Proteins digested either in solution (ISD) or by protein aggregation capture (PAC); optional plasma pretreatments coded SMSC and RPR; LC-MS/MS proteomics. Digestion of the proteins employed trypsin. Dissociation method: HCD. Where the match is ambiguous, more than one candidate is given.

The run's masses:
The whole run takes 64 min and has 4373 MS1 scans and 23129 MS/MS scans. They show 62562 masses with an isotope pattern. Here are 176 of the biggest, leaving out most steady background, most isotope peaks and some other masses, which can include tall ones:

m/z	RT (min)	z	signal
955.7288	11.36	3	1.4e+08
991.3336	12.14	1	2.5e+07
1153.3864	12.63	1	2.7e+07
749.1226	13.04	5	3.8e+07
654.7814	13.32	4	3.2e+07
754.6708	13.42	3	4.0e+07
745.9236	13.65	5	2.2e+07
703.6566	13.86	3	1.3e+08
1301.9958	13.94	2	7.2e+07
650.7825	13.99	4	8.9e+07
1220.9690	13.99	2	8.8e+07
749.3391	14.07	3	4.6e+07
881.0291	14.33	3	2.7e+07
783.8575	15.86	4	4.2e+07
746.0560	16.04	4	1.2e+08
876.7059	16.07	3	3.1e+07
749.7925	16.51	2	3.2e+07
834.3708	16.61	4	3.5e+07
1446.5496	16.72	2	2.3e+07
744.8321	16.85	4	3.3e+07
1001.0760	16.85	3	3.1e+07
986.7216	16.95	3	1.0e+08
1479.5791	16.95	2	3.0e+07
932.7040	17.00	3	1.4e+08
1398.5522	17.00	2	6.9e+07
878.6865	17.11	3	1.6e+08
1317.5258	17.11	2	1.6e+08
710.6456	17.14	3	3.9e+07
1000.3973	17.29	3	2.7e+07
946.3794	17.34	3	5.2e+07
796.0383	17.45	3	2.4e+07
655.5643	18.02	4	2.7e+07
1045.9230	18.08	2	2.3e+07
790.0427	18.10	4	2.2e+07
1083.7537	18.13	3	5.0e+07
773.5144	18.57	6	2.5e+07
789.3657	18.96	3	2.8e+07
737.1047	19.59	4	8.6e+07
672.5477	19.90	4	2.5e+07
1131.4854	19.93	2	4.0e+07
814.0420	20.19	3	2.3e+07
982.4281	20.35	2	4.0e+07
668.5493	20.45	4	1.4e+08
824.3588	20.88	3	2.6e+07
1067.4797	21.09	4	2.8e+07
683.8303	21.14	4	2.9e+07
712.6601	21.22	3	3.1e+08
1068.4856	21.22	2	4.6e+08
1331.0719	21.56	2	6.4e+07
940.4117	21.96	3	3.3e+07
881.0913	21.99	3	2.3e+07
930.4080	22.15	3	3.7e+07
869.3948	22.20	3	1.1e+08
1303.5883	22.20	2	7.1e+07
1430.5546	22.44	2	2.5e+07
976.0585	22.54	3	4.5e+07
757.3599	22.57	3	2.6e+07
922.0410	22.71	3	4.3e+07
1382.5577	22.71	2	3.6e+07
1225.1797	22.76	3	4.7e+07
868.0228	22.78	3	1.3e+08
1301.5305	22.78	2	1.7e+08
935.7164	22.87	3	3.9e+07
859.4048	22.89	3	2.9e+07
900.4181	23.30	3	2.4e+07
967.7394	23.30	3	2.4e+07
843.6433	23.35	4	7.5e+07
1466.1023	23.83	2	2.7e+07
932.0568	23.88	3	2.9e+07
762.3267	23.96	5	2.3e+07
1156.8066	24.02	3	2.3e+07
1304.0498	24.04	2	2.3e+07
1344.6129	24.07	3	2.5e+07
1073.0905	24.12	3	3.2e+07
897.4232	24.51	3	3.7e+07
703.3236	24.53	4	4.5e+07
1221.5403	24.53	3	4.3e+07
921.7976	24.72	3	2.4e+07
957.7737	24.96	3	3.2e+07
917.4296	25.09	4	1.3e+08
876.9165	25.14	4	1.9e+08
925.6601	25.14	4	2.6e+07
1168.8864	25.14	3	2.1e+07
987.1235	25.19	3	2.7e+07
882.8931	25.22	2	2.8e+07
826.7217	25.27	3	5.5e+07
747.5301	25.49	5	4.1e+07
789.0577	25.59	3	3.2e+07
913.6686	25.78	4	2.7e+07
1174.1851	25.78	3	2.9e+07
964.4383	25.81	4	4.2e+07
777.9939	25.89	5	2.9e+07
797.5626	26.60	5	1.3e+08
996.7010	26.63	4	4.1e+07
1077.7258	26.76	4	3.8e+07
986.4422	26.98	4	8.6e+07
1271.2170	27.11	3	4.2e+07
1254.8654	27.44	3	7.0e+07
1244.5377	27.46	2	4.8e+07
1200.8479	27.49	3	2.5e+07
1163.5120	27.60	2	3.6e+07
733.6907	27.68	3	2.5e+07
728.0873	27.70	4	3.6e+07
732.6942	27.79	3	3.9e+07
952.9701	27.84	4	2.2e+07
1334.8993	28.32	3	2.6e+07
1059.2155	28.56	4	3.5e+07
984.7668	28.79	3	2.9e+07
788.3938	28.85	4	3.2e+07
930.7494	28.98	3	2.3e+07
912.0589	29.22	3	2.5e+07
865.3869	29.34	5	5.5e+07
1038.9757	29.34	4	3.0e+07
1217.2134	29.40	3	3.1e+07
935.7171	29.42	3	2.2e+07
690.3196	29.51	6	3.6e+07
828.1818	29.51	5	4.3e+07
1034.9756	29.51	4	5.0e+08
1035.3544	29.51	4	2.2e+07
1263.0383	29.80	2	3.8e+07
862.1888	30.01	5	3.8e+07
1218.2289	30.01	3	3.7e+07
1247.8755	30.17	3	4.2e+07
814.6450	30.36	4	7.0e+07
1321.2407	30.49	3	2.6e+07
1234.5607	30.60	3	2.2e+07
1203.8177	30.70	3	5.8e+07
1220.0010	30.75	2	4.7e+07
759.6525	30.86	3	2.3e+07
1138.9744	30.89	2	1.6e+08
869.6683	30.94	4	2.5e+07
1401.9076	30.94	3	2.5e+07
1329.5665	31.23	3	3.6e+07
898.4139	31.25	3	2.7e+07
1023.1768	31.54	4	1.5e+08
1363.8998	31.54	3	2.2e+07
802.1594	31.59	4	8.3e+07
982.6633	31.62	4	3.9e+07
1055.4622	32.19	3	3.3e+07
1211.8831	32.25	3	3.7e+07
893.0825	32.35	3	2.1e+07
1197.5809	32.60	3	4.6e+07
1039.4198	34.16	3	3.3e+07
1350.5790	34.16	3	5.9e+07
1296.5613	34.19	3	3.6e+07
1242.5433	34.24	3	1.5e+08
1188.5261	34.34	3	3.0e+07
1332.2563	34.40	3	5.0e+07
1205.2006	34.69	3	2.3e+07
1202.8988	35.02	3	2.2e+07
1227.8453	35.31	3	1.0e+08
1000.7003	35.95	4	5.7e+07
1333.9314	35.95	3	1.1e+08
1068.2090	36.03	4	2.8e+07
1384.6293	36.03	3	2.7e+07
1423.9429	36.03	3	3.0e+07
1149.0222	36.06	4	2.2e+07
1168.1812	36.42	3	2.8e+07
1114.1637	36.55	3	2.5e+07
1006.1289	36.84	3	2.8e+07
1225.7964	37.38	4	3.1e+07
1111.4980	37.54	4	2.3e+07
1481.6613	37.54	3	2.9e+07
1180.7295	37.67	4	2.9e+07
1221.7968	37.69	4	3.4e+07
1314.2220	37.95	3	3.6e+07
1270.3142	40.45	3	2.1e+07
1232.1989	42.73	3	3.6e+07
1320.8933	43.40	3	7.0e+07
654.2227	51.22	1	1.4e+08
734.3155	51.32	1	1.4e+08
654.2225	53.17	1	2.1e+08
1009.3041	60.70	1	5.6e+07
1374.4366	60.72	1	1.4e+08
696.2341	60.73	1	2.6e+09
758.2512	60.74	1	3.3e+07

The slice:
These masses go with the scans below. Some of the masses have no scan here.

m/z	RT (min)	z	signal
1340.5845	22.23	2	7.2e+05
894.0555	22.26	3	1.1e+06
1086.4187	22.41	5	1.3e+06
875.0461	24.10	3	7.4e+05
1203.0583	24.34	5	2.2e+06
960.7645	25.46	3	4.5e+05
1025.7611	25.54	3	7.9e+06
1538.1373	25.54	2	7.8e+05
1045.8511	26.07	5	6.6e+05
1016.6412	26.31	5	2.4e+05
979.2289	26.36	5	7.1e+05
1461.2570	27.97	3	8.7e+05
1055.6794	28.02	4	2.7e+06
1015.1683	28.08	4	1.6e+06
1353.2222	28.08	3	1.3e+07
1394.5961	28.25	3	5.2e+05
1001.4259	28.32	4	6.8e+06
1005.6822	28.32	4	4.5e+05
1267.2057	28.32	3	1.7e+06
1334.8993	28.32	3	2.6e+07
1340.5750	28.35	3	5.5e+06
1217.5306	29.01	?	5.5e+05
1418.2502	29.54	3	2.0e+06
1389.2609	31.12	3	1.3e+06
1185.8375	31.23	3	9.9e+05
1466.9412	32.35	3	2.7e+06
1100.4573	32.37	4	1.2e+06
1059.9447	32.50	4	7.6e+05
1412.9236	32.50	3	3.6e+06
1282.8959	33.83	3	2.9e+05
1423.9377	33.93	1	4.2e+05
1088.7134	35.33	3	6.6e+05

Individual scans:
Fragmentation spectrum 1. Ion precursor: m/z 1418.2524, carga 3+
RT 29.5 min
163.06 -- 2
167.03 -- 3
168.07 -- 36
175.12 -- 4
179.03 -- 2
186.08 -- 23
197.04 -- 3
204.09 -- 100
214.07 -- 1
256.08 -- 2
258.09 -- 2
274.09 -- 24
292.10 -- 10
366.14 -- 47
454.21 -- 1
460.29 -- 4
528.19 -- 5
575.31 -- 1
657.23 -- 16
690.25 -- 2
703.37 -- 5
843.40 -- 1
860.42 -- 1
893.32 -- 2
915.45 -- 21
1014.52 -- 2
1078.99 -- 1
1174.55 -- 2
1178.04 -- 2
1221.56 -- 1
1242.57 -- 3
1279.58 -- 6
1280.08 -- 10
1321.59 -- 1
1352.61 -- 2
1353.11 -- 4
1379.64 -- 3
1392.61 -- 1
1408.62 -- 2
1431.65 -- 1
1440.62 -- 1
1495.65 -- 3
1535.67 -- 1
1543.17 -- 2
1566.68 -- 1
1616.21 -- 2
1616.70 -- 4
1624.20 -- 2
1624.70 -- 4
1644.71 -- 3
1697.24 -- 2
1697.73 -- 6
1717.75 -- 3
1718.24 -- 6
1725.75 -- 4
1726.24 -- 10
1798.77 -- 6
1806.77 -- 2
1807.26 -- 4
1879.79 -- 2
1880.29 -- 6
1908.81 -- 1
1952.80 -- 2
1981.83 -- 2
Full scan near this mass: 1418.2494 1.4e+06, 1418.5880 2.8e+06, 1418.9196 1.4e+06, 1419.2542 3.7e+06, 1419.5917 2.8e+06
Rank 1: GLTFQQN(+1897.68)ASSM(+15.99)C(+57.02)VPDQDTAIR (good, 90%)
Fragment ions:
- 168.07: oxonium HexNAc-2H2O
- 175.12: y1
- 186.08: oxonium HexNAc-H2O
- 204.09: oxonium HexNAc
- 274.09: oxonium NeuAc-H2O
- 292.10: oxonium NeuAc
- 366.14: oxonium HexHexNAc
- 460.29: y4
- 528.19: oxonium Hex2HexNAc
- 575.31: y5
- 657.23: oxonium HexHexNAcNeuAc
- 703.37: y6
- 843.40: b8-NH3
- 860.42: b8
- 915.45: y8
- 1014.52: y9
- 1174.55: y10
- 1178.04: Y0++
- 1279.58: Y1++
- 1280.08: Y1++ M+1
- 1321.59: y11
- 1352.61: Y1+Fuc++
- 1353.11: Y1+Fuc++ M+1
- 1408.62: y12
- 1431.65: y13-CH4SO
- 1440.62: b13
- 1495.65: y13
- 1543.17: Y4++
- 1566.68: y14
- 1624.20: Y5++
- 1624.70: Y5++ M+1

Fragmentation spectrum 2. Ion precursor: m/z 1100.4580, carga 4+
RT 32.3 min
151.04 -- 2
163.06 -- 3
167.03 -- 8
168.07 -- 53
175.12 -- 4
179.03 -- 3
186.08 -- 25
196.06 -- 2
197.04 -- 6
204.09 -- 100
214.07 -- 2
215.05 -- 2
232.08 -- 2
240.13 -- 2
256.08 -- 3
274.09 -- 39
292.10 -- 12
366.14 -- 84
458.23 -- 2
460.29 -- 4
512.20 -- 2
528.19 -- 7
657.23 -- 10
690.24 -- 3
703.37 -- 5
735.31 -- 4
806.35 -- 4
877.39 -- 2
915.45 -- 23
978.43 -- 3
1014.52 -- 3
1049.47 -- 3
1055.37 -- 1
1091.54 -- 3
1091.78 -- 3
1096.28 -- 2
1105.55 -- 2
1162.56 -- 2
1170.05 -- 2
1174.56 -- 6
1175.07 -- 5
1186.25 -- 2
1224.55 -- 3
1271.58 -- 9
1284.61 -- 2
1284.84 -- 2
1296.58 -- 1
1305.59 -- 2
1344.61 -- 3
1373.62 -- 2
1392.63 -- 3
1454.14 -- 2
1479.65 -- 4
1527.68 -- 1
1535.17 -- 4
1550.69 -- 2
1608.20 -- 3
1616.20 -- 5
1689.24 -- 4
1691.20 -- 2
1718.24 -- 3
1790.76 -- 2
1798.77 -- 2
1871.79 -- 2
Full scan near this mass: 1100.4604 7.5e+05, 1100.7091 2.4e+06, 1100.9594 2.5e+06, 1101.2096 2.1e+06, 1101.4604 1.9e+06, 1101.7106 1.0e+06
Rank 1: GLTFQQN(+2059.73)ASSMC(+57.02)VPDQDTAIR (good, 90%)
Fragment ions:
- 168.07: oxonium HexNAc-2H2O
- 175.12: y1
- 186.08: oxonium HexNAc-H2O
- 204.09: oxonium HexNAc
- 274.09: oxonium NeuAc-H2O
- 292.10: oxonium NeuAc
- 366.14: oxonium HexHexNAc
- 458.23: y8++
- 460.29: y4
- 512.20: oxonium HexHexNAcFuc
- 528.19: oxonium Hex2HexNAc
- 657.23: oxonium HexHexNAcNeuAc
- 703.37: y6
- 915.45: y8
- 1014.52: y9
- 1170.05: Y0++
- 1174.56: y10
- 1271.58: Y1++
- 1305.59: y11
- 1344.61: Y1+Fuc++
- 1392.63: y12
- 1454.14: Y3++
- 1479.65: y13
- 1535.17: Y4++
- 1550.69: y14
- 1616.20: Y5++

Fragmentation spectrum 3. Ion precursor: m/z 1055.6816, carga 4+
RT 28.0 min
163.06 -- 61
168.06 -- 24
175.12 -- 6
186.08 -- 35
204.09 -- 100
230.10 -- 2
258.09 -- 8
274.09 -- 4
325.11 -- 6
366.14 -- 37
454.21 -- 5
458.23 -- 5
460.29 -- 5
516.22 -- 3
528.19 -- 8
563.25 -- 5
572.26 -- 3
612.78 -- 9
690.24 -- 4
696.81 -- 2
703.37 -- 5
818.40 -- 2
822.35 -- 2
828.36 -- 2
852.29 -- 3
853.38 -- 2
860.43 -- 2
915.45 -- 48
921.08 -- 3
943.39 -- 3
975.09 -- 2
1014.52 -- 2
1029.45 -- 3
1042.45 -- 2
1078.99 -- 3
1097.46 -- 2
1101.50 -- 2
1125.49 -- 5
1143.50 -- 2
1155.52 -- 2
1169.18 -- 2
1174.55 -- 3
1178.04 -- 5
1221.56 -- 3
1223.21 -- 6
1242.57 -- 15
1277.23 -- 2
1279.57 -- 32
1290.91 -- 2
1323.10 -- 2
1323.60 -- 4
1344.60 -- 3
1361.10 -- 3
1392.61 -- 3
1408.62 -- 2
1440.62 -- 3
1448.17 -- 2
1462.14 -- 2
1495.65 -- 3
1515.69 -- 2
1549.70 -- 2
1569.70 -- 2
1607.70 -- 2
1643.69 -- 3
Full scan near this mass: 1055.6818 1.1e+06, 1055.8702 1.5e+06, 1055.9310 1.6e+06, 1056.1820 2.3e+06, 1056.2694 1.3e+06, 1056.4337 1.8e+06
Rank 1: GLTFQQNASSM(+15.99)C(+57.02)VPDQDTAIR, glycosylated (about 1865 Da of glycan, composition uncertain) (good, 90%)
Fragment ions:
- 168.06: oxonium HexNAc-2H2O
- 175.12: y1
- 186.08: oxonium HexNAc-H2O
- 204.09: oxonium HexNAc
- 366.14: oxonium HexHexNAc
- 458.23: y8++
- 460.29: y4
- 528.19: oxonium Hex2HexNAc
- 703.37: y6
- 818.40: y7
- 853.38: Y1+++
- 860.43: b8
- 915.45: y8
- 921.08: Y2+++
- 975.09: Y3+++
- 1014.52: y9
- 1042.45: y18++
- 1174.55: y10
- 1178.04: Y0++
- 1279.57: Y1++
- 1408.62: y12
- 1440.62: b13
- 1462.14: Y3++
- 1495.65: y13

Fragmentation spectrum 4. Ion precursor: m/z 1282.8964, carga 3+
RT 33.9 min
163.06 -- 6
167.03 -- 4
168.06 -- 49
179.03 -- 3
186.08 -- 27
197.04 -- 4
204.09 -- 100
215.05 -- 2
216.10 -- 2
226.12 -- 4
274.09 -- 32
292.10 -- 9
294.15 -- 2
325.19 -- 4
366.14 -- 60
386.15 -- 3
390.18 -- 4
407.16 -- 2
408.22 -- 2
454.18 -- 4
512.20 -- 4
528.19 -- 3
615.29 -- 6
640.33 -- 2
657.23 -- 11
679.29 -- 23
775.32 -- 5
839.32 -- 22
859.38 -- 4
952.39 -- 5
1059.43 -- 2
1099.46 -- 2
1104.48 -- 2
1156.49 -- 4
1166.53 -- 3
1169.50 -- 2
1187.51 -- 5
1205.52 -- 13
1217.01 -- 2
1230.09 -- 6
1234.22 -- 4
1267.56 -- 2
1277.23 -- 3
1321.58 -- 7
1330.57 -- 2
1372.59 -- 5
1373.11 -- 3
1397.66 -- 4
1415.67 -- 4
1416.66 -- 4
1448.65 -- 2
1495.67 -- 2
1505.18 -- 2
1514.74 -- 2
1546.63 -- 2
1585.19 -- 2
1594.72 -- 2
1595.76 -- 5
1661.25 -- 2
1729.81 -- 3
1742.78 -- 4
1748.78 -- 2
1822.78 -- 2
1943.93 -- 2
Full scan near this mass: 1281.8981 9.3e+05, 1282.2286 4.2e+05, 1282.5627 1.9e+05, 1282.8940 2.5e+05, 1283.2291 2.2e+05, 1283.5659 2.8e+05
Rank 1: VGSQGSDLDSSATPINTVDVNNESSSEGFIC(+57.02)PQC(+57.02)M(+15.99)K (good, 90%)
Fragment ions:
- 226.12: b3-H2O
- 294.15: y2
- 325.19: int PIN
- 386.15: int C(+57.02)PQ
- 390.18: y3-CH4SO
- 454.18: y3
- 615.29: y5-CH4SO
- 640.33: int PINTVD
- 679.29: y5
- 775.32: y6-CH4SO
- 839.32: y6
- 859.38: b9
- 952.39: y7
- 1059.43: y18++
- 1099.46: y8
- 1104.48: b12
- 1156.49: y9
- 1187.51: b13-H2O
- 1205.52: b13
- 1277.23: precursor-NH3+++
- 1321.58: y23++
- 1397.66: b15-H2O
- 1415.67: b15
- 1416.66: b15 M+1
- 1546.63: y13
- 1729.81: b18
- 1943.93: b20

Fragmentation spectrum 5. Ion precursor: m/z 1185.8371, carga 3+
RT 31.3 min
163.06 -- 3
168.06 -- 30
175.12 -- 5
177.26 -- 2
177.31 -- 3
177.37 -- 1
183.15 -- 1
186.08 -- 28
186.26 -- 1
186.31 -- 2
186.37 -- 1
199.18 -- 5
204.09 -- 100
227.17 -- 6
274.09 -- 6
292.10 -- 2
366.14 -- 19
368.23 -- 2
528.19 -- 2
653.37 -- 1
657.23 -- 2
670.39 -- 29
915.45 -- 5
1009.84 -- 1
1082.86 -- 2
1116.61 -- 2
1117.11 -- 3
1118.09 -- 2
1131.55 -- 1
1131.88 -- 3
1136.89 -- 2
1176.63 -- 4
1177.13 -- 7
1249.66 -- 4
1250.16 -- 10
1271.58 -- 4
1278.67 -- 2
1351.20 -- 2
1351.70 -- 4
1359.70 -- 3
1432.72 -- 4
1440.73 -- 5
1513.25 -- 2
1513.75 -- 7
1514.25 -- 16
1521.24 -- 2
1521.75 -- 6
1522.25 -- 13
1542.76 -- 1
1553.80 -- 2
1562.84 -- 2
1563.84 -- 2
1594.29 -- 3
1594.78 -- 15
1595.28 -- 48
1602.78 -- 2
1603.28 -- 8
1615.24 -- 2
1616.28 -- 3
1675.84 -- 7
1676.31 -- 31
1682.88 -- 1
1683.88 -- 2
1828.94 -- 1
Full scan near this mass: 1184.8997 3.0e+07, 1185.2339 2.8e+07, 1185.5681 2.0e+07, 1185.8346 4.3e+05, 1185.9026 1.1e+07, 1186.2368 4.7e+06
Rank 1: none found

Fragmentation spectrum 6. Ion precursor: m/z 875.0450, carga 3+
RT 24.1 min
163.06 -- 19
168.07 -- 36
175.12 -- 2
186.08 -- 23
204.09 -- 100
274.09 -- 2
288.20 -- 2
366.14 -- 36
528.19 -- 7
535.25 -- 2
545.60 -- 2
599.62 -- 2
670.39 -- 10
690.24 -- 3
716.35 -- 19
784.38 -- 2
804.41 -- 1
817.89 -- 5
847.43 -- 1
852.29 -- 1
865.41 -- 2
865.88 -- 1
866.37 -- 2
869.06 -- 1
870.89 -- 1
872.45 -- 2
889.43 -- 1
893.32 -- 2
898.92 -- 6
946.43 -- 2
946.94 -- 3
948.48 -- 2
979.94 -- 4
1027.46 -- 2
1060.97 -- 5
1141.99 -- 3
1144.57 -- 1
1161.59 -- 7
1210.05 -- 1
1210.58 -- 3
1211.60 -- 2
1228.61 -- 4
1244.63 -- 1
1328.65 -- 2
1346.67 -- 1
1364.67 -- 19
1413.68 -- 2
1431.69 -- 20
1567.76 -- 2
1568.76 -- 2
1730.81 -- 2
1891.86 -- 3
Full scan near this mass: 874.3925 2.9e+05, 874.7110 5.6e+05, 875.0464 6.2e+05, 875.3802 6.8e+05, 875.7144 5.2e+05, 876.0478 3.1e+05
Rank 1: N(+1460.53)VTAQIC(+57.02)IDK isolated at M+1 (good, 90%)
Fragment ions:
- 168.07: oxonium HexNAc-2H2O
- 186.08: oxonium HexNAc-H2O
- 204.09: oxonium HexNAc
- 366.14: oxonium HexHexNAc
- 528.19: oxonium Hex2HexNAc
- 535.25: y4
- 784.38: Y2++
- 847.43: y7
- 865.41: Y3++
- 946.43: Y4++
- 946.94: Y4++ M+1
- 948.48: y8
- 1027.46: Y5++
- 1161.59: Y0
- 1364.67: Y1
- 1567.76: Y2
- 1568.76: Y2 M+1
- 1891.86: Y4

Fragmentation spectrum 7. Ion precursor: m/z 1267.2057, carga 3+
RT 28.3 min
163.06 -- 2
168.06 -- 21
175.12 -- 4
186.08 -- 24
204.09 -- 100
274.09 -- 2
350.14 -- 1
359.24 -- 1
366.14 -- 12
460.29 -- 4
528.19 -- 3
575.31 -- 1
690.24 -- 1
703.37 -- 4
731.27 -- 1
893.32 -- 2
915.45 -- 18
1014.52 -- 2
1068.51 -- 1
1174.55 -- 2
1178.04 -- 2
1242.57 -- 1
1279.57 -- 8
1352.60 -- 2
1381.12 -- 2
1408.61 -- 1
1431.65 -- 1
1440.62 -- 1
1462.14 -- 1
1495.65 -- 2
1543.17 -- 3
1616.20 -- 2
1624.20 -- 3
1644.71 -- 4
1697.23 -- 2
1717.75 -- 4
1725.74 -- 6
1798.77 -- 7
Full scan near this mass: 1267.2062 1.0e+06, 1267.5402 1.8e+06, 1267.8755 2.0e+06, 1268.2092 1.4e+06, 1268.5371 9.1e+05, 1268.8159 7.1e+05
Rank 1: GLTFQQN(+1444.53)ASSM(+15.99)C(+57.02)VPDQDTAIR (good, 90%)
Fragment ions:
- 168.06: oxonium HexNAc-2H2O
- 175.12: y1
- 186.08: oxonium HexNAc-H2O
- 204.09: oxonium HexNAc
- 359.24: y3
- 366.14: oxonium HexHexNAc
- 460.29: y4
- 528.19: oxonium Hex2HexNAc
- 575.31: y5
- 703.37: y6
- 915.45: y8
- 1014.52: y9
- 1174.55: y10
- 1178.04: Y0++
- 1279.57: Y1++
- 1352.60: Y1+Fuc++
- 1381.12: Y2++
- 1408.61: y12
- 1431.65: y13-CH4SO
- 1440.62: b13
- 1462.14: Y3++
- 1495.65: y13
- 1543.17: Y4++
- 1624.20: Y5++

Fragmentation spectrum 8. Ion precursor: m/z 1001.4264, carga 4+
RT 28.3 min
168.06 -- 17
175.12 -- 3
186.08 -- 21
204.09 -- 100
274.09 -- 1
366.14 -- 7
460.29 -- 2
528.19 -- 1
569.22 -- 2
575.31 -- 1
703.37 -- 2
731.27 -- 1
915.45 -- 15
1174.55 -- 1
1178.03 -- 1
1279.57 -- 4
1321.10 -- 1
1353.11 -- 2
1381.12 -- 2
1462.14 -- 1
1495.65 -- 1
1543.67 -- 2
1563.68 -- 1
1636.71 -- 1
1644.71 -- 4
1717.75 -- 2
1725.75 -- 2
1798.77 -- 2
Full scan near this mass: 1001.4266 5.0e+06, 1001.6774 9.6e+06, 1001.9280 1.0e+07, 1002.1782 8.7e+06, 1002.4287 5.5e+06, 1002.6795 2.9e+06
Rank 1: GLTFQQNASSM(+15.99)C(+57.02)VPDQDTAIR carrying about 1648 Da of N-glycan of unsettled composition (good, 90%)
Fragment ions:
- 168.06: oxonium HexNAc-2H2O
- 175.12: y1
- 186.08: oxonium HexNAc-H2O
- 204.09: oxonium HexNAc
- 366.14: oxonium HexHexNAc
- 460.29: y4
- 528.19: oxonium Hex2HexNAc
- 575.31: y5
- 703.37: y6
- 915.45: y8
- 1174.55: y10
- 1178.03: Y0++
- 1279.57: Y1++
- 1381.12: Y2++
- 1462.14: Y3++
- 1495.65: y13

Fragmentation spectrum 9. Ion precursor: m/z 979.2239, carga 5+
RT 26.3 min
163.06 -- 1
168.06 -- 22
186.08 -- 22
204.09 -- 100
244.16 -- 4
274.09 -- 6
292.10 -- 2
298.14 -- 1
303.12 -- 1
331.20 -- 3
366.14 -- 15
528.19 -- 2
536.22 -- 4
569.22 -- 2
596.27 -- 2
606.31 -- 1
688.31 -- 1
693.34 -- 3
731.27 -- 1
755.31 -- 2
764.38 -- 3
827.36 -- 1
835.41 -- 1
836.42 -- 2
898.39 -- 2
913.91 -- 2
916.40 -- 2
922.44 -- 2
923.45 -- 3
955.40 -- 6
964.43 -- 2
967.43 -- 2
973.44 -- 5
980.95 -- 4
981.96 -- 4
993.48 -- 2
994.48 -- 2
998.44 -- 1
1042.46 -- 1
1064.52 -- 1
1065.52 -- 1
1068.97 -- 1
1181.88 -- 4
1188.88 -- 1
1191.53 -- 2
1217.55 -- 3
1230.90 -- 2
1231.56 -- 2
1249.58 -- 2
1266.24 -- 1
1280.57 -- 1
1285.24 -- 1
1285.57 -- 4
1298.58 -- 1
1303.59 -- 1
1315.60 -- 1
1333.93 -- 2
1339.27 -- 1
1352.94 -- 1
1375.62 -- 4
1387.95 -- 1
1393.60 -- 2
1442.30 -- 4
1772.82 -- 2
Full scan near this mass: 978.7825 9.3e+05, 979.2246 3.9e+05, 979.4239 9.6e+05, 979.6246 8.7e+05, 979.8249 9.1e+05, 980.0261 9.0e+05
Rank 1: no confident match

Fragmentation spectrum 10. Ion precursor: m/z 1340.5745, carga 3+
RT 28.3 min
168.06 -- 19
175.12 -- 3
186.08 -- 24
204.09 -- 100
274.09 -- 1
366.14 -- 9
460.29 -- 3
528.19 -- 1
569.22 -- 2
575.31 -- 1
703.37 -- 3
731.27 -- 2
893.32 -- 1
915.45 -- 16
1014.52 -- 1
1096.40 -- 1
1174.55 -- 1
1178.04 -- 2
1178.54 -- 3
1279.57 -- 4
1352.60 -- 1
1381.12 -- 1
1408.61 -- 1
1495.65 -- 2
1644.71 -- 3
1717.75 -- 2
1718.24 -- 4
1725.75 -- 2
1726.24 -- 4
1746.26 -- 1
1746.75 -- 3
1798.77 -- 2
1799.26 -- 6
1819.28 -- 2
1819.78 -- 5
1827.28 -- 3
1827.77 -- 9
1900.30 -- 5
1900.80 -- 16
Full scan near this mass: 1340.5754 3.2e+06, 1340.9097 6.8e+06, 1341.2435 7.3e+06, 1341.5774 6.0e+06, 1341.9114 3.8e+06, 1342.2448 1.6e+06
Rank 1: GLTFQQNASSM(+15.99)C(+57.02)VPDQDTAIR with an N-glycan of about 1664 Da, composition not settled, taking the precursor as the M+1 isotope peak (good, 90%)
Fragment ions:
- 168.06: oxonium HexNAc-2H2O
- 175.12: y1
- 186.08: oxonium HexNAc-H2O
- 204.09: oxonium HexNAc
- 366.14: oxonium HexHexNAc
- 460.29: y4
- 528.19: oxonium Hex2HexNAc
- 575.31: y5
- 703.37: y6
- 915.45: y8
- 1014.52: y9
- 1174.55: y10
- 1178.04: Y0++
- 1178.54: Y0++ M+1
- 1279.57: Y1++
- 1381.12: Y2++
- 1408.61: y12
- 1495.65: y13

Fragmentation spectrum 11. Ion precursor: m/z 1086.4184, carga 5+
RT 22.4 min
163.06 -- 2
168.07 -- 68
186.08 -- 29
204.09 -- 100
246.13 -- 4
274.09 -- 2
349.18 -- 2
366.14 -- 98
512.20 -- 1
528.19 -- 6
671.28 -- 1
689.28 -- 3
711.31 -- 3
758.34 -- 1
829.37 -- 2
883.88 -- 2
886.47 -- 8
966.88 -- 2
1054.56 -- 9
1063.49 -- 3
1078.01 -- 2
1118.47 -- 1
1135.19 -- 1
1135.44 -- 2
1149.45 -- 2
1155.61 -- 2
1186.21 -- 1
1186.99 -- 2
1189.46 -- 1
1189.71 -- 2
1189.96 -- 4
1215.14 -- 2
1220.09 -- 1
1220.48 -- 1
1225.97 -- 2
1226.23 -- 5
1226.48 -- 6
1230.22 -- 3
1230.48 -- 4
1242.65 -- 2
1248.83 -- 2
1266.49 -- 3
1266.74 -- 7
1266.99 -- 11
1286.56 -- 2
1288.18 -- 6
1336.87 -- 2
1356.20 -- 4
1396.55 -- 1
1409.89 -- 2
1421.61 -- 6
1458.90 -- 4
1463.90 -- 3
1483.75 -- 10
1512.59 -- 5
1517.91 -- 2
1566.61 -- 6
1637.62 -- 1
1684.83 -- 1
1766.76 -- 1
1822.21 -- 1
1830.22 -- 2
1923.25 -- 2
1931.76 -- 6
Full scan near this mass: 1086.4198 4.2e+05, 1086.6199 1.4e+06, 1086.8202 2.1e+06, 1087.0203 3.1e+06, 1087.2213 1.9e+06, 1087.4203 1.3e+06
Rank 1: C(+57.02)IN(+1768.64)GTC(+57.02)YC(+57.02)EEGFTGEDC(+57.02)GKPTC(+57.02)PHAC(+57.02)HTQGR (good, 90%)
Fragment ions:
- 168.07: oxonium HexNAc-2H2O
- 186.08: oxonium HexNAc-H2O
- 204.09: oxonium HexNAc
- 246.13: a2
- 366.14: oxonium HexHexNAc
- 512.20: oxonium HexHexNAcFuc
- 528.19: oxonium Hex2HexNAc
- 711.31: y12++
- 758.34: y6
- 829.37: y7
- 883.88: y15++
- 1063.49: y9
- 1186.99: y21++
- 1220.48: Y0+++
- 1288.18: Y1+++
- 1336.87: Y1+Fuc+++
- 1409.89: Y3+++
- 1421.61: y12
- 1463.90: Y4+++
- 1517.91: Y5+++
- 1766.76: y15
- 1830.22: Y0++
- 1931.76: Y1++

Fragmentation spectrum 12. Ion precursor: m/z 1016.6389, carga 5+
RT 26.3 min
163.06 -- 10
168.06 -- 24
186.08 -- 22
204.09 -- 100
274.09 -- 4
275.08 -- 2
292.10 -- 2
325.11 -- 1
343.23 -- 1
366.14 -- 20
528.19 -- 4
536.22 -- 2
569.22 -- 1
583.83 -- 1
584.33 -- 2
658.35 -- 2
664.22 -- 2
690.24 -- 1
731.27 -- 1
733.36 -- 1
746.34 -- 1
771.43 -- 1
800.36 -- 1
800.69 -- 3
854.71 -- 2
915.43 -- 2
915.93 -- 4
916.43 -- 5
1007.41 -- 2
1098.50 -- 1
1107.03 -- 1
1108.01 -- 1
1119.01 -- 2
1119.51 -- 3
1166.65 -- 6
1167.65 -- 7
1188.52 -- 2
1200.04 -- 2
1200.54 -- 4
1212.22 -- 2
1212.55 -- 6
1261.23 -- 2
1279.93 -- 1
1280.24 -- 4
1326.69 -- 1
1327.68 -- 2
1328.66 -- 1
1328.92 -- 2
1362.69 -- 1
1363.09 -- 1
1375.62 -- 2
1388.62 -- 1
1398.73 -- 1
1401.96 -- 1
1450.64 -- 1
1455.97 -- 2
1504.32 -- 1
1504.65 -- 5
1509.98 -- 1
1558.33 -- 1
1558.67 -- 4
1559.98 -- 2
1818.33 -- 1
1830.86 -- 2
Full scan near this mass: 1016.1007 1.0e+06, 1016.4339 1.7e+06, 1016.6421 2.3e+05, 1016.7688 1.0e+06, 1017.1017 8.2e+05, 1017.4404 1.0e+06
Rank 1: unassigned

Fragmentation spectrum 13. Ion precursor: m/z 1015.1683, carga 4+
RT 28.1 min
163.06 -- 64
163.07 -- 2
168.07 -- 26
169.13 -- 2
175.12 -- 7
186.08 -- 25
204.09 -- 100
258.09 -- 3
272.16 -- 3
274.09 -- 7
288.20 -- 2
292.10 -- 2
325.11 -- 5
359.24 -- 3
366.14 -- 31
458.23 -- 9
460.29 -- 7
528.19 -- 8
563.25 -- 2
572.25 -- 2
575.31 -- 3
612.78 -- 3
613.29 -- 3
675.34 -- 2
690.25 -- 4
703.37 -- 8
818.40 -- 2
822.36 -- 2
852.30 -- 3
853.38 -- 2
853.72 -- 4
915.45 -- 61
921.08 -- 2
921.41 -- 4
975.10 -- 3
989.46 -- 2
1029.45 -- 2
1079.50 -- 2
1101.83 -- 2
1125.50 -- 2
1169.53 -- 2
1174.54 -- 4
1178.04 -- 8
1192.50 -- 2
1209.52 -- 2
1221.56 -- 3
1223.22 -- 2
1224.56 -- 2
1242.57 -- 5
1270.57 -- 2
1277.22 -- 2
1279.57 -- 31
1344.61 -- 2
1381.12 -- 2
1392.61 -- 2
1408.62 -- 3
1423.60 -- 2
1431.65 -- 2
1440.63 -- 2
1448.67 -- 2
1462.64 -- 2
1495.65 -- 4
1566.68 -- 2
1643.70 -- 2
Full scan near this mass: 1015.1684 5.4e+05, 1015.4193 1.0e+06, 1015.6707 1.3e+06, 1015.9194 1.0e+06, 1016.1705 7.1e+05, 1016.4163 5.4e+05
Rank 1: GLTFQQNASSM(+15.99)C(+57.02)VPDQDTAIR, glycosylated (about 1703 Da of glycan, composition uncertain) (good, 90%)
Fragment ions:
- 168.07: oxonium HexNAc-2H2O
- 175.12: y1
- 186.08: oxonium HexNAc-H2O
- 204.09: oxonium HexNAc
- 272.16: b3
- 288.20: y2
- 359.24: y3
- 366.14: oxonium HexHexNAc
- 458.23: y8++
- 460.29: y4
- 528.19: oxonium Hex2HexNAc
- 575.31: y5
- 675.34: b6
- 703.37: y6
- 818.40: y7
- 853.38: Y1+++
- 853.72: Y1+++ M+1
- 915.45: y8
- 921.08: Y2+++
- 921.41: Y2+++ M+1
- 975.10: Y3+++
- 1174.54: y10
- 1178.04: Y0++
- 1279.57: Y1++
- 1344.61: y12-CH4SO
- 1381.12: Y2++
- 1408.62: y12
- 1423.60: b13-NH3
- 1431.65: y13-CH4SO
- 1440.63: b13
- 1495.65: y13
- 1566.68: y14

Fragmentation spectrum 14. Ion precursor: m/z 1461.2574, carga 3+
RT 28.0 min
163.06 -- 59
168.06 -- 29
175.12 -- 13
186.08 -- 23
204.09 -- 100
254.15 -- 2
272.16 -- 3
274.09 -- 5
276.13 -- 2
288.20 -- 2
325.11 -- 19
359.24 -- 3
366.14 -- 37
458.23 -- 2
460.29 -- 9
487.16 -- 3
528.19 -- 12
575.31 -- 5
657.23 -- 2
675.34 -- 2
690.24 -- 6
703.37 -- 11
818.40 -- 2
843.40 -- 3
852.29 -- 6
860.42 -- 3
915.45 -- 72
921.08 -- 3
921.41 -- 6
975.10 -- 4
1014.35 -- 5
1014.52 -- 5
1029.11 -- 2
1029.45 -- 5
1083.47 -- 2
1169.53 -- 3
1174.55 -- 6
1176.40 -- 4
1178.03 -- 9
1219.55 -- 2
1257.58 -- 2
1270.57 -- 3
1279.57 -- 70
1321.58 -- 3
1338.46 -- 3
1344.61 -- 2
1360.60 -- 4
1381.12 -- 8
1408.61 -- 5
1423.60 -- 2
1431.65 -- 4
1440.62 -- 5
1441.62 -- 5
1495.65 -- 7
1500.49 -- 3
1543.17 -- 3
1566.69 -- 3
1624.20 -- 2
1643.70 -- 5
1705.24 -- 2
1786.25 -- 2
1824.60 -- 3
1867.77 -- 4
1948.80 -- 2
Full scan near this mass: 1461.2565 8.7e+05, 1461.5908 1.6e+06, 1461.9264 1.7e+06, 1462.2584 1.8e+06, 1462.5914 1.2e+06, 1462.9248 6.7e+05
Rank 1: GLTFQQNASSM(+15.99)C(+57.02)VPDQDTAIR with an N-glycan of about 2027 Da, composition not settled (good, 90%)
Fragment ions:
- 168.06: oxonium HexNAc-2H2O
- 175.12: y1
- 186.08: oxonium HexNAc-H2O
- 204.09: oxonium HexNAc
- 254.15: b3-H2O
- 272.16: b3
- 276.13: int FQ
- 288.20: y2
- 359.24: y3
- 366.14: oxonium HexHexNAc
- 458.23: y8++
- 460.29: y4
- 528.19: oxonium Hex2HexNAc
- 575.31: y5
- 675.34: b6
- 703.37: y6
- 818.40: y7
- 843.40: b8-NH3
- 860.42: b8
- 915.45: y8
- 921.08: Y2+++
- 921.41: Y2+++ M+1
- 975.10: Y3+++
- 1014.52: y9
- 1029.11: Y4+++
- 1029.45: Y4+++ M+1
- 1174.55: y10
- 1178.03: Y0++
- 1257.58: y11-CH4SO
- 1279.57: Y1++
- 1321.58: y11
- 1344.61: y12-CH4SO
- 1381.12: Y2++
- 1408.61: y12
- 1423.60: b13-NH3
- 1431.65: y13-CH4SO
- 1440.62: b13
- 1441.62: b13 M+1
- 1495.65: y13
- 1543.17: Y4++
- 1566.69: y14
- 1624.20: Y5++

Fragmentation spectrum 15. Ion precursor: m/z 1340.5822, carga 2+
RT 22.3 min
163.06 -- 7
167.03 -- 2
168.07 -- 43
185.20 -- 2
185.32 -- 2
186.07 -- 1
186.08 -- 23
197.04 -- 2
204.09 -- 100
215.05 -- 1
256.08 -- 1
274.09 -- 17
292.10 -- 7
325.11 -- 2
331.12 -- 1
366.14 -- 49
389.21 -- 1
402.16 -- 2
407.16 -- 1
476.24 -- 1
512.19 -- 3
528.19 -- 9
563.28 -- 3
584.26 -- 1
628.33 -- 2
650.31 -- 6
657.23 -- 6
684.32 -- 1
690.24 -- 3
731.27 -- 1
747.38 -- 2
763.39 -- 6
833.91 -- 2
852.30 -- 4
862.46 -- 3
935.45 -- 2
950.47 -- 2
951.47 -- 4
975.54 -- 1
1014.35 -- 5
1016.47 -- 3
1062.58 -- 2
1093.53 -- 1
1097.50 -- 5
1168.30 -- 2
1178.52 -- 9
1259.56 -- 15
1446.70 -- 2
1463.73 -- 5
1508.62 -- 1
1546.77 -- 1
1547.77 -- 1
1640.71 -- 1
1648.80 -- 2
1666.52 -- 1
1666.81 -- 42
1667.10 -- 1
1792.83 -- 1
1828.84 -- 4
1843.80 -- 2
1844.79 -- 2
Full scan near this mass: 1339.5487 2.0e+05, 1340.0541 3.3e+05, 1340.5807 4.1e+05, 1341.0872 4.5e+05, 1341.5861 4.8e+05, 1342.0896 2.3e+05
Rank 1: SENASLVLSSSNQK with an N-glycan of about 1216 Da, composition not settled (good, 90%)
Fragment ions:
- 168.07: oxonium HexNAc-2H2O
- 186.08: oxonium HexNAc-H2O
- 204.09: oxonium HexNAc
- 331.12: b3
- 366.14: oxonium HexHexNAc
- 389.21: y3
- 402.16: b4
- 476.24: y4
- 528.19: oxonium Hex2HexNAc
- 563.28: y5
- 584.26: b6-H2O
- 650.31: y6
- 684.32: b7-NH3
- 763.39: y7
- 833.91: Y1++
- 862.46: y8
- 935.45: Y2++
- 975.54: y9
- 1016.47: Y3++
- 1062.58: y10
- 1097.50: Y4++
- 1178.52: Y5++
- 1463.73: Y0
- 1666.81: Y1

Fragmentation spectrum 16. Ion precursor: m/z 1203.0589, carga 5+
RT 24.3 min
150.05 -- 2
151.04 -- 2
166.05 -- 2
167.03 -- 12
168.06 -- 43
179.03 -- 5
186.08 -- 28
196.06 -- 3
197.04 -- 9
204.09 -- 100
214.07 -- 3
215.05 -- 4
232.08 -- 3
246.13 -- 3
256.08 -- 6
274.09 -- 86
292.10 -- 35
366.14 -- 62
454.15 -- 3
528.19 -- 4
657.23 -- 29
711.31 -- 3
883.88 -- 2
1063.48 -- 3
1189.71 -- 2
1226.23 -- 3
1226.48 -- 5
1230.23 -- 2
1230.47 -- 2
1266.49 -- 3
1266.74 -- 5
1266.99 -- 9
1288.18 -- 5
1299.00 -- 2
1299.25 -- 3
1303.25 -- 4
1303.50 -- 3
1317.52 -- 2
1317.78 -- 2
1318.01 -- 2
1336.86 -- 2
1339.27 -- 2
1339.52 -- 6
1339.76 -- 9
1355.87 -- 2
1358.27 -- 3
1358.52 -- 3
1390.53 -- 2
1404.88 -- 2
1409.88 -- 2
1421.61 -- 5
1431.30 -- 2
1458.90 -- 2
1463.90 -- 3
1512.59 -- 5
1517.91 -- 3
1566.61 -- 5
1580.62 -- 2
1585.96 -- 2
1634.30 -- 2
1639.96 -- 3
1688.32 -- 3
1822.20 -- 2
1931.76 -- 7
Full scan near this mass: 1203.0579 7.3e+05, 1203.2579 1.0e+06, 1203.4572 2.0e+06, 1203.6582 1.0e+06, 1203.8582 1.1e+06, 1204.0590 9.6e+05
Rank 1: unknown

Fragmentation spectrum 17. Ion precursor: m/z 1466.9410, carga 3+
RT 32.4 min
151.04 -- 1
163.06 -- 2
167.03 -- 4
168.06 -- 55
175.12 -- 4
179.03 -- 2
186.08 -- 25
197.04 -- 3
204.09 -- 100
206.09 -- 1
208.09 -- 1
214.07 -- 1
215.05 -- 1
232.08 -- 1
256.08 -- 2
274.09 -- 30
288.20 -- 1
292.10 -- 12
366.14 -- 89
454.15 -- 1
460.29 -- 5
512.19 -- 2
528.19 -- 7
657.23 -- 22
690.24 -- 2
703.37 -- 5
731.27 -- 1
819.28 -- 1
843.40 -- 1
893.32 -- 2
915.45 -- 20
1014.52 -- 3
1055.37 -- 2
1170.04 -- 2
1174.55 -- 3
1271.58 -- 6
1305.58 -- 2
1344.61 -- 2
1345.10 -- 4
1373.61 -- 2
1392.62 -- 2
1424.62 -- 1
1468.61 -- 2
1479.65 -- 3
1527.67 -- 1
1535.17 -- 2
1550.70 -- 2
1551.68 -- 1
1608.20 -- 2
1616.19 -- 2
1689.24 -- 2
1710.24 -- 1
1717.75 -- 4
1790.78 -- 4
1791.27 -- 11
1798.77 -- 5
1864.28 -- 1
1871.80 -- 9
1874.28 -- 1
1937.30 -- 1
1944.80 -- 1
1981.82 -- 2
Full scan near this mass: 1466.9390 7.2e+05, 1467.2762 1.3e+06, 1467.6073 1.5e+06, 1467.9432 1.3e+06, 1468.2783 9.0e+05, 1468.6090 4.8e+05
Rank 1: GLTFQQN(+2059.73)ASSMC(+57.02)VPDQDTAIR (good, 90%)
Fragment ions:
- 168.06: oxonium HexNAc-2H2O
- 175.12: y1
- 186.08: oxonium HexNAc-H2O
- 204.09: oxonium HexNAc
- 274.09: oxonium NeuAc-H2O
- 288.20: y2
- 292.10: oxonium NeuAc
- 366.14: oxonium HexHexNAc
- 460.29: y4
- 512.19: oxonium HexHexNAcFuc
- 528.19: oxonium Hex2HexNAc
- 657.23: oxonium HexHexNAcNeuAc
- 703.37: y6
- 843.40: b8-NH3
- 915.45: y8
- 1014.52: y9
- 1170.04: Y0++
- 1174.55: y10
- 1271.58: Y1++
- 1305.58: y11
- 1344.61: Y1+Fuc++
- 1345.10: Y1+Fuc++ M+1
- 1392.62: y12
- 1424.62: b13
- 1479.65: y13
- 1535.17: Y4++
- 1616.19: Y5++

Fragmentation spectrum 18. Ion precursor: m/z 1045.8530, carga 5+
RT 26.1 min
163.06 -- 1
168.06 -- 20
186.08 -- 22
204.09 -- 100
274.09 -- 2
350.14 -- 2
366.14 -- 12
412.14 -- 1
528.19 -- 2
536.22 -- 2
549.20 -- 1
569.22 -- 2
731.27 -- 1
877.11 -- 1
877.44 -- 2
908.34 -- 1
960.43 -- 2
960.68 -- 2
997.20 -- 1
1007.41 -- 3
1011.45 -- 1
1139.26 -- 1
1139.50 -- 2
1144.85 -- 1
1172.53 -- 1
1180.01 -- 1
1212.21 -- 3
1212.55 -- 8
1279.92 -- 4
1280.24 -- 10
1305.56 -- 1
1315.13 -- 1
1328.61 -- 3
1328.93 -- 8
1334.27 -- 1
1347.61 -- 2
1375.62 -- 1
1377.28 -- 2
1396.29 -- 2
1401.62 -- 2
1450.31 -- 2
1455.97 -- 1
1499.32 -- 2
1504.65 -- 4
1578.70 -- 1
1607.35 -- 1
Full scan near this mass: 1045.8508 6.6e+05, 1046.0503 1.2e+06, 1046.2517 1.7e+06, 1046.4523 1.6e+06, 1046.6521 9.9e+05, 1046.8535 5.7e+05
Rank 1: no confident match

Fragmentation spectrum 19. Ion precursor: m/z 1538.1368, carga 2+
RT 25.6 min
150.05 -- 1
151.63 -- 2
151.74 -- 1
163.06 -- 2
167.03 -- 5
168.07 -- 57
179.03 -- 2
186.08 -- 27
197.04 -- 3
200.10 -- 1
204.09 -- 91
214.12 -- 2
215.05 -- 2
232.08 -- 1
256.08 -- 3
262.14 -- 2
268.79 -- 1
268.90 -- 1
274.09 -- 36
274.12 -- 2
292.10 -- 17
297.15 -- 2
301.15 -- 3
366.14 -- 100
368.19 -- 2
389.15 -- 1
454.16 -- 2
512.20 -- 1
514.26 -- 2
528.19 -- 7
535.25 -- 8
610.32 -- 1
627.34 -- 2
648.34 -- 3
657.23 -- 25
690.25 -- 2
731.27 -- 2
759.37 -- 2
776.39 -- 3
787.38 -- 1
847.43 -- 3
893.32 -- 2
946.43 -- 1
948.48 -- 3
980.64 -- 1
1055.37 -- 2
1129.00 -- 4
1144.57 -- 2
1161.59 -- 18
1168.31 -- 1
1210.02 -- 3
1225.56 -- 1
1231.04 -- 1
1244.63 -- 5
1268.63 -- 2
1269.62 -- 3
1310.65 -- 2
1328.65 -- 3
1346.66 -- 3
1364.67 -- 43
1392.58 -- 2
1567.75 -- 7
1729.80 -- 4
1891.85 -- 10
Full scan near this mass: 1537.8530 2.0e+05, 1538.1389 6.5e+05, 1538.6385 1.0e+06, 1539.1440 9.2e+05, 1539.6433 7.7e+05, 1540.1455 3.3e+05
Rank 1: NVTAQIC(+57.02)IDK, glycosylated (about 1914 Da of glycan, composition uncertain) (good, 90%)
Fragment ions:
- 168.07: oxonium HexNAc-2H2O
- 186.08: oxonium HexNAc-H2O
- 200.10: int AQ
- 204.09: oxonium HexNAc
- 214.12: b2
- 262.14: y2
- 274.09: oxonium NeuAc-H2O
- 274.12: int IC(+57.02)
- 292.10: oxonium NeuAc
- 297.15: b3-H2O
- 301.15: int TAQ
- 366.14: oxonium HexHexNAc
- 368.19: b4-H2O
- 389.15: int C(+57.02)ID
- 514.26: b5
- 528.19: oxonium Hex2HexNAc
- 535.25: y4
- 610.32: b6-NH3
- 627.34: b6
- 648.34: y5
- 657.23: oxonium HexHexNAcNeuAc
- 759.37: y6-NH3
- 776.39: y6
- 787.38: b7
- 847.43: y7
- 946.43: Y4++
- 948.48: y8
- 1161.59: Y0
- 1364.67: Y1
- 1567.75: Y2
- 1729.80: Y3
- 1891.85: Y4

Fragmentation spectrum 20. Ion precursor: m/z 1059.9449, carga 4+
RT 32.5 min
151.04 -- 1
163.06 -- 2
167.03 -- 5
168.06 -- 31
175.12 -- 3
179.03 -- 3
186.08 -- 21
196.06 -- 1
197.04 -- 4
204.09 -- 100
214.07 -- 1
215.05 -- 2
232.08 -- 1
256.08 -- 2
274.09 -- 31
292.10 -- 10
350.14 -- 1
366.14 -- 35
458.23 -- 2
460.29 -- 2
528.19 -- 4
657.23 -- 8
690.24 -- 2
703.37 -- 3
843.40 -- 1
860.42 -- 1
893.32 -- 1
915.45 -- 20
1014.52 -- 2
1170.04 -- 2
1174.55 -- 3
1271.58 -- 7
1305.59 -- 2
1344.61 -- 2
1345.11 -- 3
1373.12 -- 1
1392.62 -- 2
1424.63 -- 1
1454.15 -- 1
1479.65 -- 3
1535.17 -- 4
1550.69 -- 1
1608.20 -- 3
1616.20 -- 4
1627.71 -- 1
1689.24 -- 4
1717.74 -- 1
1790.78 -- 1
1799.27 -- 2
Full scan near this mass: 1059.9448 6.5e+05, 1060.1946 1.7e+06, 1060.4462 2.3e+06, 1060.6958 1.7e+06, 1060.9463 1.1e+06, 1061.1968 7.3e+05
Rank 1: GLTFQQN(+1897.68)ASSMC(+57.02)VPDQDTAIR (good, 90%)
Fragment ions:
- 168.06: oxonium HexNAc-2H2O
- 175.12: y1
- 186.08: oxonium HexNAc-H2O
- 204.09: oxonium HexNAc
- 274.09: oxonium NeuAc-H2O
- 292.10: oxonium NeuAc
- 366.14: oxonium HexHexNAc
- 458.23: y8++
- 460.29: y4
- 528.19: oxonium Hex2HexNAc
- 657.23: oxonium HexHexNAcNeuAc
- 703.37: y6
- 843.40: b8-NH3
- 860.42: b8
- 915.45: y8
- 1014.52: y9
- 1170.04: Y0++
- 1174.55: y10
- 1271.58: Y1++
- 1305.59: y11
- 1344.61: Y1+Fuc++
- 1345.11: Y1+Fuc++ M+1
- 1373.12: Y2++
- 1392.62: y12
- 1424.63: b13
- 1454.15: Y3++
- 1479.65: y13
- 1535.17: Y4++
- 1550.69: y14
- 1616.20: Y5++

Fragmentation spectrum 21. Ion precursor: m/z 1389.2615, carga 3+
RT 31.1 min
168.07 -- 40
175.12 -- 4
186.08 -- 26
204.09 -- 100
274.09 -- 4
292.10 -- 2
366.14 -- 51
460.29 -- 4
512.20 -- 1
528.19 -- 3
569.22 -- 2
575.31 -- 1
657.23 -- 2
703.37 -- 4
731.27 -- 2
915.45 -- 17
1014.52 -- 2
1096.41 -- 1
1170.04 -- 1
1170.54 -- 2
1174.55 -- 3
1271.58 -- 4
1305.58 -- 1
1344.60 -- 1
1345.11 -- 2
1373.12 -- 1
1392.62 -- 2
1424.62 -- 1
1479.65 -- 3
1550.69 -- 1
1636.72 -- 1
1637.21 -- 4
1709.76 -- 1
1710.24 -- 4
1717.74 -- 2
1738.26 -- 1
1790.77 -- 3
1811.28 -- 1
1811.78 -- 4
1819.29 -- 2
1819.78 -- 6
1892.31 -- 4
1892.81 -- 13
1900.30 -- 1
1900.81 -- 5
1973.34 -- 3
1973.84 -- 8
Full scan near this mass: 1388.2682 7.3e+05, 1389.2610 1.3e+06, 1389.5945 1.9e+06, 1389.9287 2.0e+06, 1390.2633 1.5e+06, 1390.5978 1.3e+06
Rank 1: GLTFQQNASSMC(+57.02)VPDQDTAIR plus an N-glycan near 1826 Da; its composition is open, taking the precursor as the M+1 isotope peak (good, 90%)
Fragment ions:
- 168.07: oxonium HexNAc-2H2O
- 175.12: y1
- 186.08: oxonium HexNAc-H2O
- 204.09: oxonium HexNAc
- 366.14: oxonium HexHexNAc
- 460.29: y4
- 528.19: oxonium Hex2HexNAc
- 575.31: y5
- 703.37: y6
- 915.45: y8
- 1014.52: y9
- 1170.04: Y0++
- 1170.54: Y0++ M+1
- 1174.55: y10
- 1271.58: Y1++
- 1305.58: y11
- 1373.12: Y2++
- 1392.62: y12
- 1424.62: b13
- 1479.65: y13
- 1550.69: y14

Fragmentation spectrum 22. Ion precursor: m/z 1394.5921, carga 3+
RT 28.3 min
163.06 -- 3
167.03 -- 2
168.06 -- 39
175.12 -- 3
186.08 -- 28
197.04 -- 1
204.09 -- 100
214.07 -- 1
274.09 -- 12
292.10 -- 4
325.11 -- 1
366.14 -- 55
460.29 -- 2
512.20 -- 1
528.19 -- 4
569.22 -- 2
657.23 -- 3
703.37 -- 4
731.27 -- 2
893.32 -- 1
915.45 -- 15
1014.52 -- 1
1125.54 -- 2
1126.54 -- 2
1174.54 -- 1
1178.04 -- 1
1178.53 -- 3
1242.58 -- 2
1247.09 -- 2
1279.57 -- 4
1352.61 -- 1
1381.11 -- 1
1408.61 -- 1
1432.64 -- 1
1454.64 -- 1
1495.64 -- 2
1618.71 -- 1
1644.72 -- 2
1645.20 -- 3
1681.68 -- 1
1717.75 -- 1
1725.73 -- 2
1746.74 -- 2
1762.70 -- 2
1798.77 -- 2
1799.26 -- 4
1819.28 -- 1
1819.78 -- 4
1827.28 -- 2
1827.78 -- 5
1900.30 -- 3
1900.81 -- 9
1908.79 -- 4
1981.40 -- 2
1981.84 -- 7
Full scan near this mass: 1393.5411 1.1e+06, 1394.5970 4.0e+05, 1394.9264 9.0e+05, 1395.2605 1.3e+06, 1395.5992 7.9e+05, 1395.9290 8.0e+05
Rank 1: GLTFQQNASSM(+15.99)C(+57.02)VPDQDTAIR carrying about 1826 Da of N-glycan of unsettled composition, taking the precursor as the M+1 isotope peak (good, 90%)
Fragment ions:
- 168.06: oxonium HexNAc-2H2O
- 175.12: y1
- 186.08: oxonium HexNAc-H2O
- 204.09: oxonium HexNAc
- 366.14: oxonium HexHexNAc
- 460.29: y4
- 528.19: oxonium Hex2HexNAc
- 703.37: y6
- 915.45: y8
- 1014.52: y9
- 1174.54: y10
- 1178.04: Y0++
- 1178.53: Y0++ M+1
- 1279.57: Y1++
- 1381.11: Y2++
- 1408.61: y12
- 1495.64: y13

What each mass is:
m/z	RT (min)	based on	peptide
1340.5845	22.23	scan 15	SENASLVLSSSNQK, glycosylated (about 1216 Da of glycan, composition uncertain)
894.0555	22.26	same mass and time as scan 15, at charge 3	SENASLVLSSSNQK carrying about 1216 Da of N-glycan of unsettled composition
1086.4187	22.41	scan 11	C(+57.02)IN(+1768.64)GTC(+57.02)YC(+57.02)EEGFTGEDC(+57.02)GKPTC(+57.02)PHAC(+57.02)HTQGR
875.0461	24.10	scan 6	N(+1460.53)VTAQIC(+57.02)IDK isolated at M+1
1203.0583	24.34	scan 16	no label
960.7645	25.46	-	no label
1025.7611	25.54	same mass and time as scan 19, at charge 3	NVTAQIC(+57.02)IDK, glycosylated (about 1914 Da of glycan, composition uncertain)
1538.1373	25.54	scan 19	NVTAQIC(+57.02)IDK plus an N-glycan near 1914 Da; its composition is open
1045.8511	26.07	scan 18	no label
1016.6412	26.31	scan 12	no label
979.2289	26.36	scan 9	no label
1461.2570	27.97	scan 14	GLTFQQNASSM(+15.99)C(+57.02)VPDQDTAIR, glycosylated (about 2027 Da of glycan, composition uncertain)
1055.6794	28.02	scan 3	GLTFQQNASSM(+15.99)C(+57.02)VPDQDTAIR, glycosylated (about 1865 Da of glycan, composition uncertain)
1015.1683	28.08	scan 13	GLTFQQNASSM(+15.99)C(+57.02)VPDQDTAIR with an N-glycan of about 1703 Da, composition not settled
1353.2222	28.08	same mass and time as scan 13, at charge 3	GLTFQQNASSM(+15.99)C(+57.02)VPDQDTAIR, glycosylated (about 1703 Da of glycan, composition uncertain)
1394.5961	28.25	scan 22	GLTFQQNASSM(+15.99)C(+57.02)VPDQDTAIR plus an N-glycan near 1826 Da; its composition is open, taking the precursor as the M+1 isotope peak
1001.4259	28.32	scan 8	GLTFQQNASSM(+15.99)C(+57.02)VPDQDTAIR plus an N-glycan near 1648 Da; its composition is open
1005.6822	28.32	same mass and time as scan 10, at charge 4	GLTFQQNASSM(+15.99)C(+57.02)VPDQDTAIR with an N-glycan of about 1664 Da, composition not settled, taking the precursor as the M+1 isotope peak
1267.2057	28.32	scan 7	GLTFQQN(+1444.53)ASSM(+15.99)C(+57.02)VPDQDTAIR
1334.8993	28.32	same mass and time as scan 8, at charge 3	GLTFQQNASSM(+15.99)C(+57.02)VPDQDTAIR carrying about 1648 Da of N-glycan of unsettled composition
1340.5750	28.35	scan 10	GLTFQQNASSM(+15.99)C(+57.02)VPDQDTAIR plus an N-glycan near 1664 Da; its composition is open, taking the precursor as the M+1 isotope peak
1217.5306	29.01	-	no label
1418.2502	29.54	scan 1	GLTFQQN(+1897.68)ASSM(+15.99)C(+57.02)VPDQDTAIR
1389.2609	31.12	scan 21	GLTFQQNASSMC(+57.02)VPDQDTAIR, glycosylated (about 1826 Da of glycan, composition uncertain), taking the precursor as the M+1 isotope peak
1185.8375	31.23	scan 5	no label
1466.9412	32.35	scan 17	GLTFQQN(+2059.73)ASSMC(+57.02)VPDQDTAIR
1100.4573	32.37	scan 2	GLTFQQN(+2059.73)ASSMC(+57.02)VPDQDTAIR
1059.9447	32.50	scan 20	GLTFQQN(+1897.68)ASSMC(+57.02)VPDQDTAIR
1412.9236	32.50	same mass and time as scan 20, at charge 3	GLTFQQN(+1897.68)ASSMC(+57.02)VPDQDTAIR
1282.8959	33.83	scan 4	VGSQGSDLDSSATPINTVDVNNESSSEGFIC(+57.02)PQC(+57.02)M(+15.99)K
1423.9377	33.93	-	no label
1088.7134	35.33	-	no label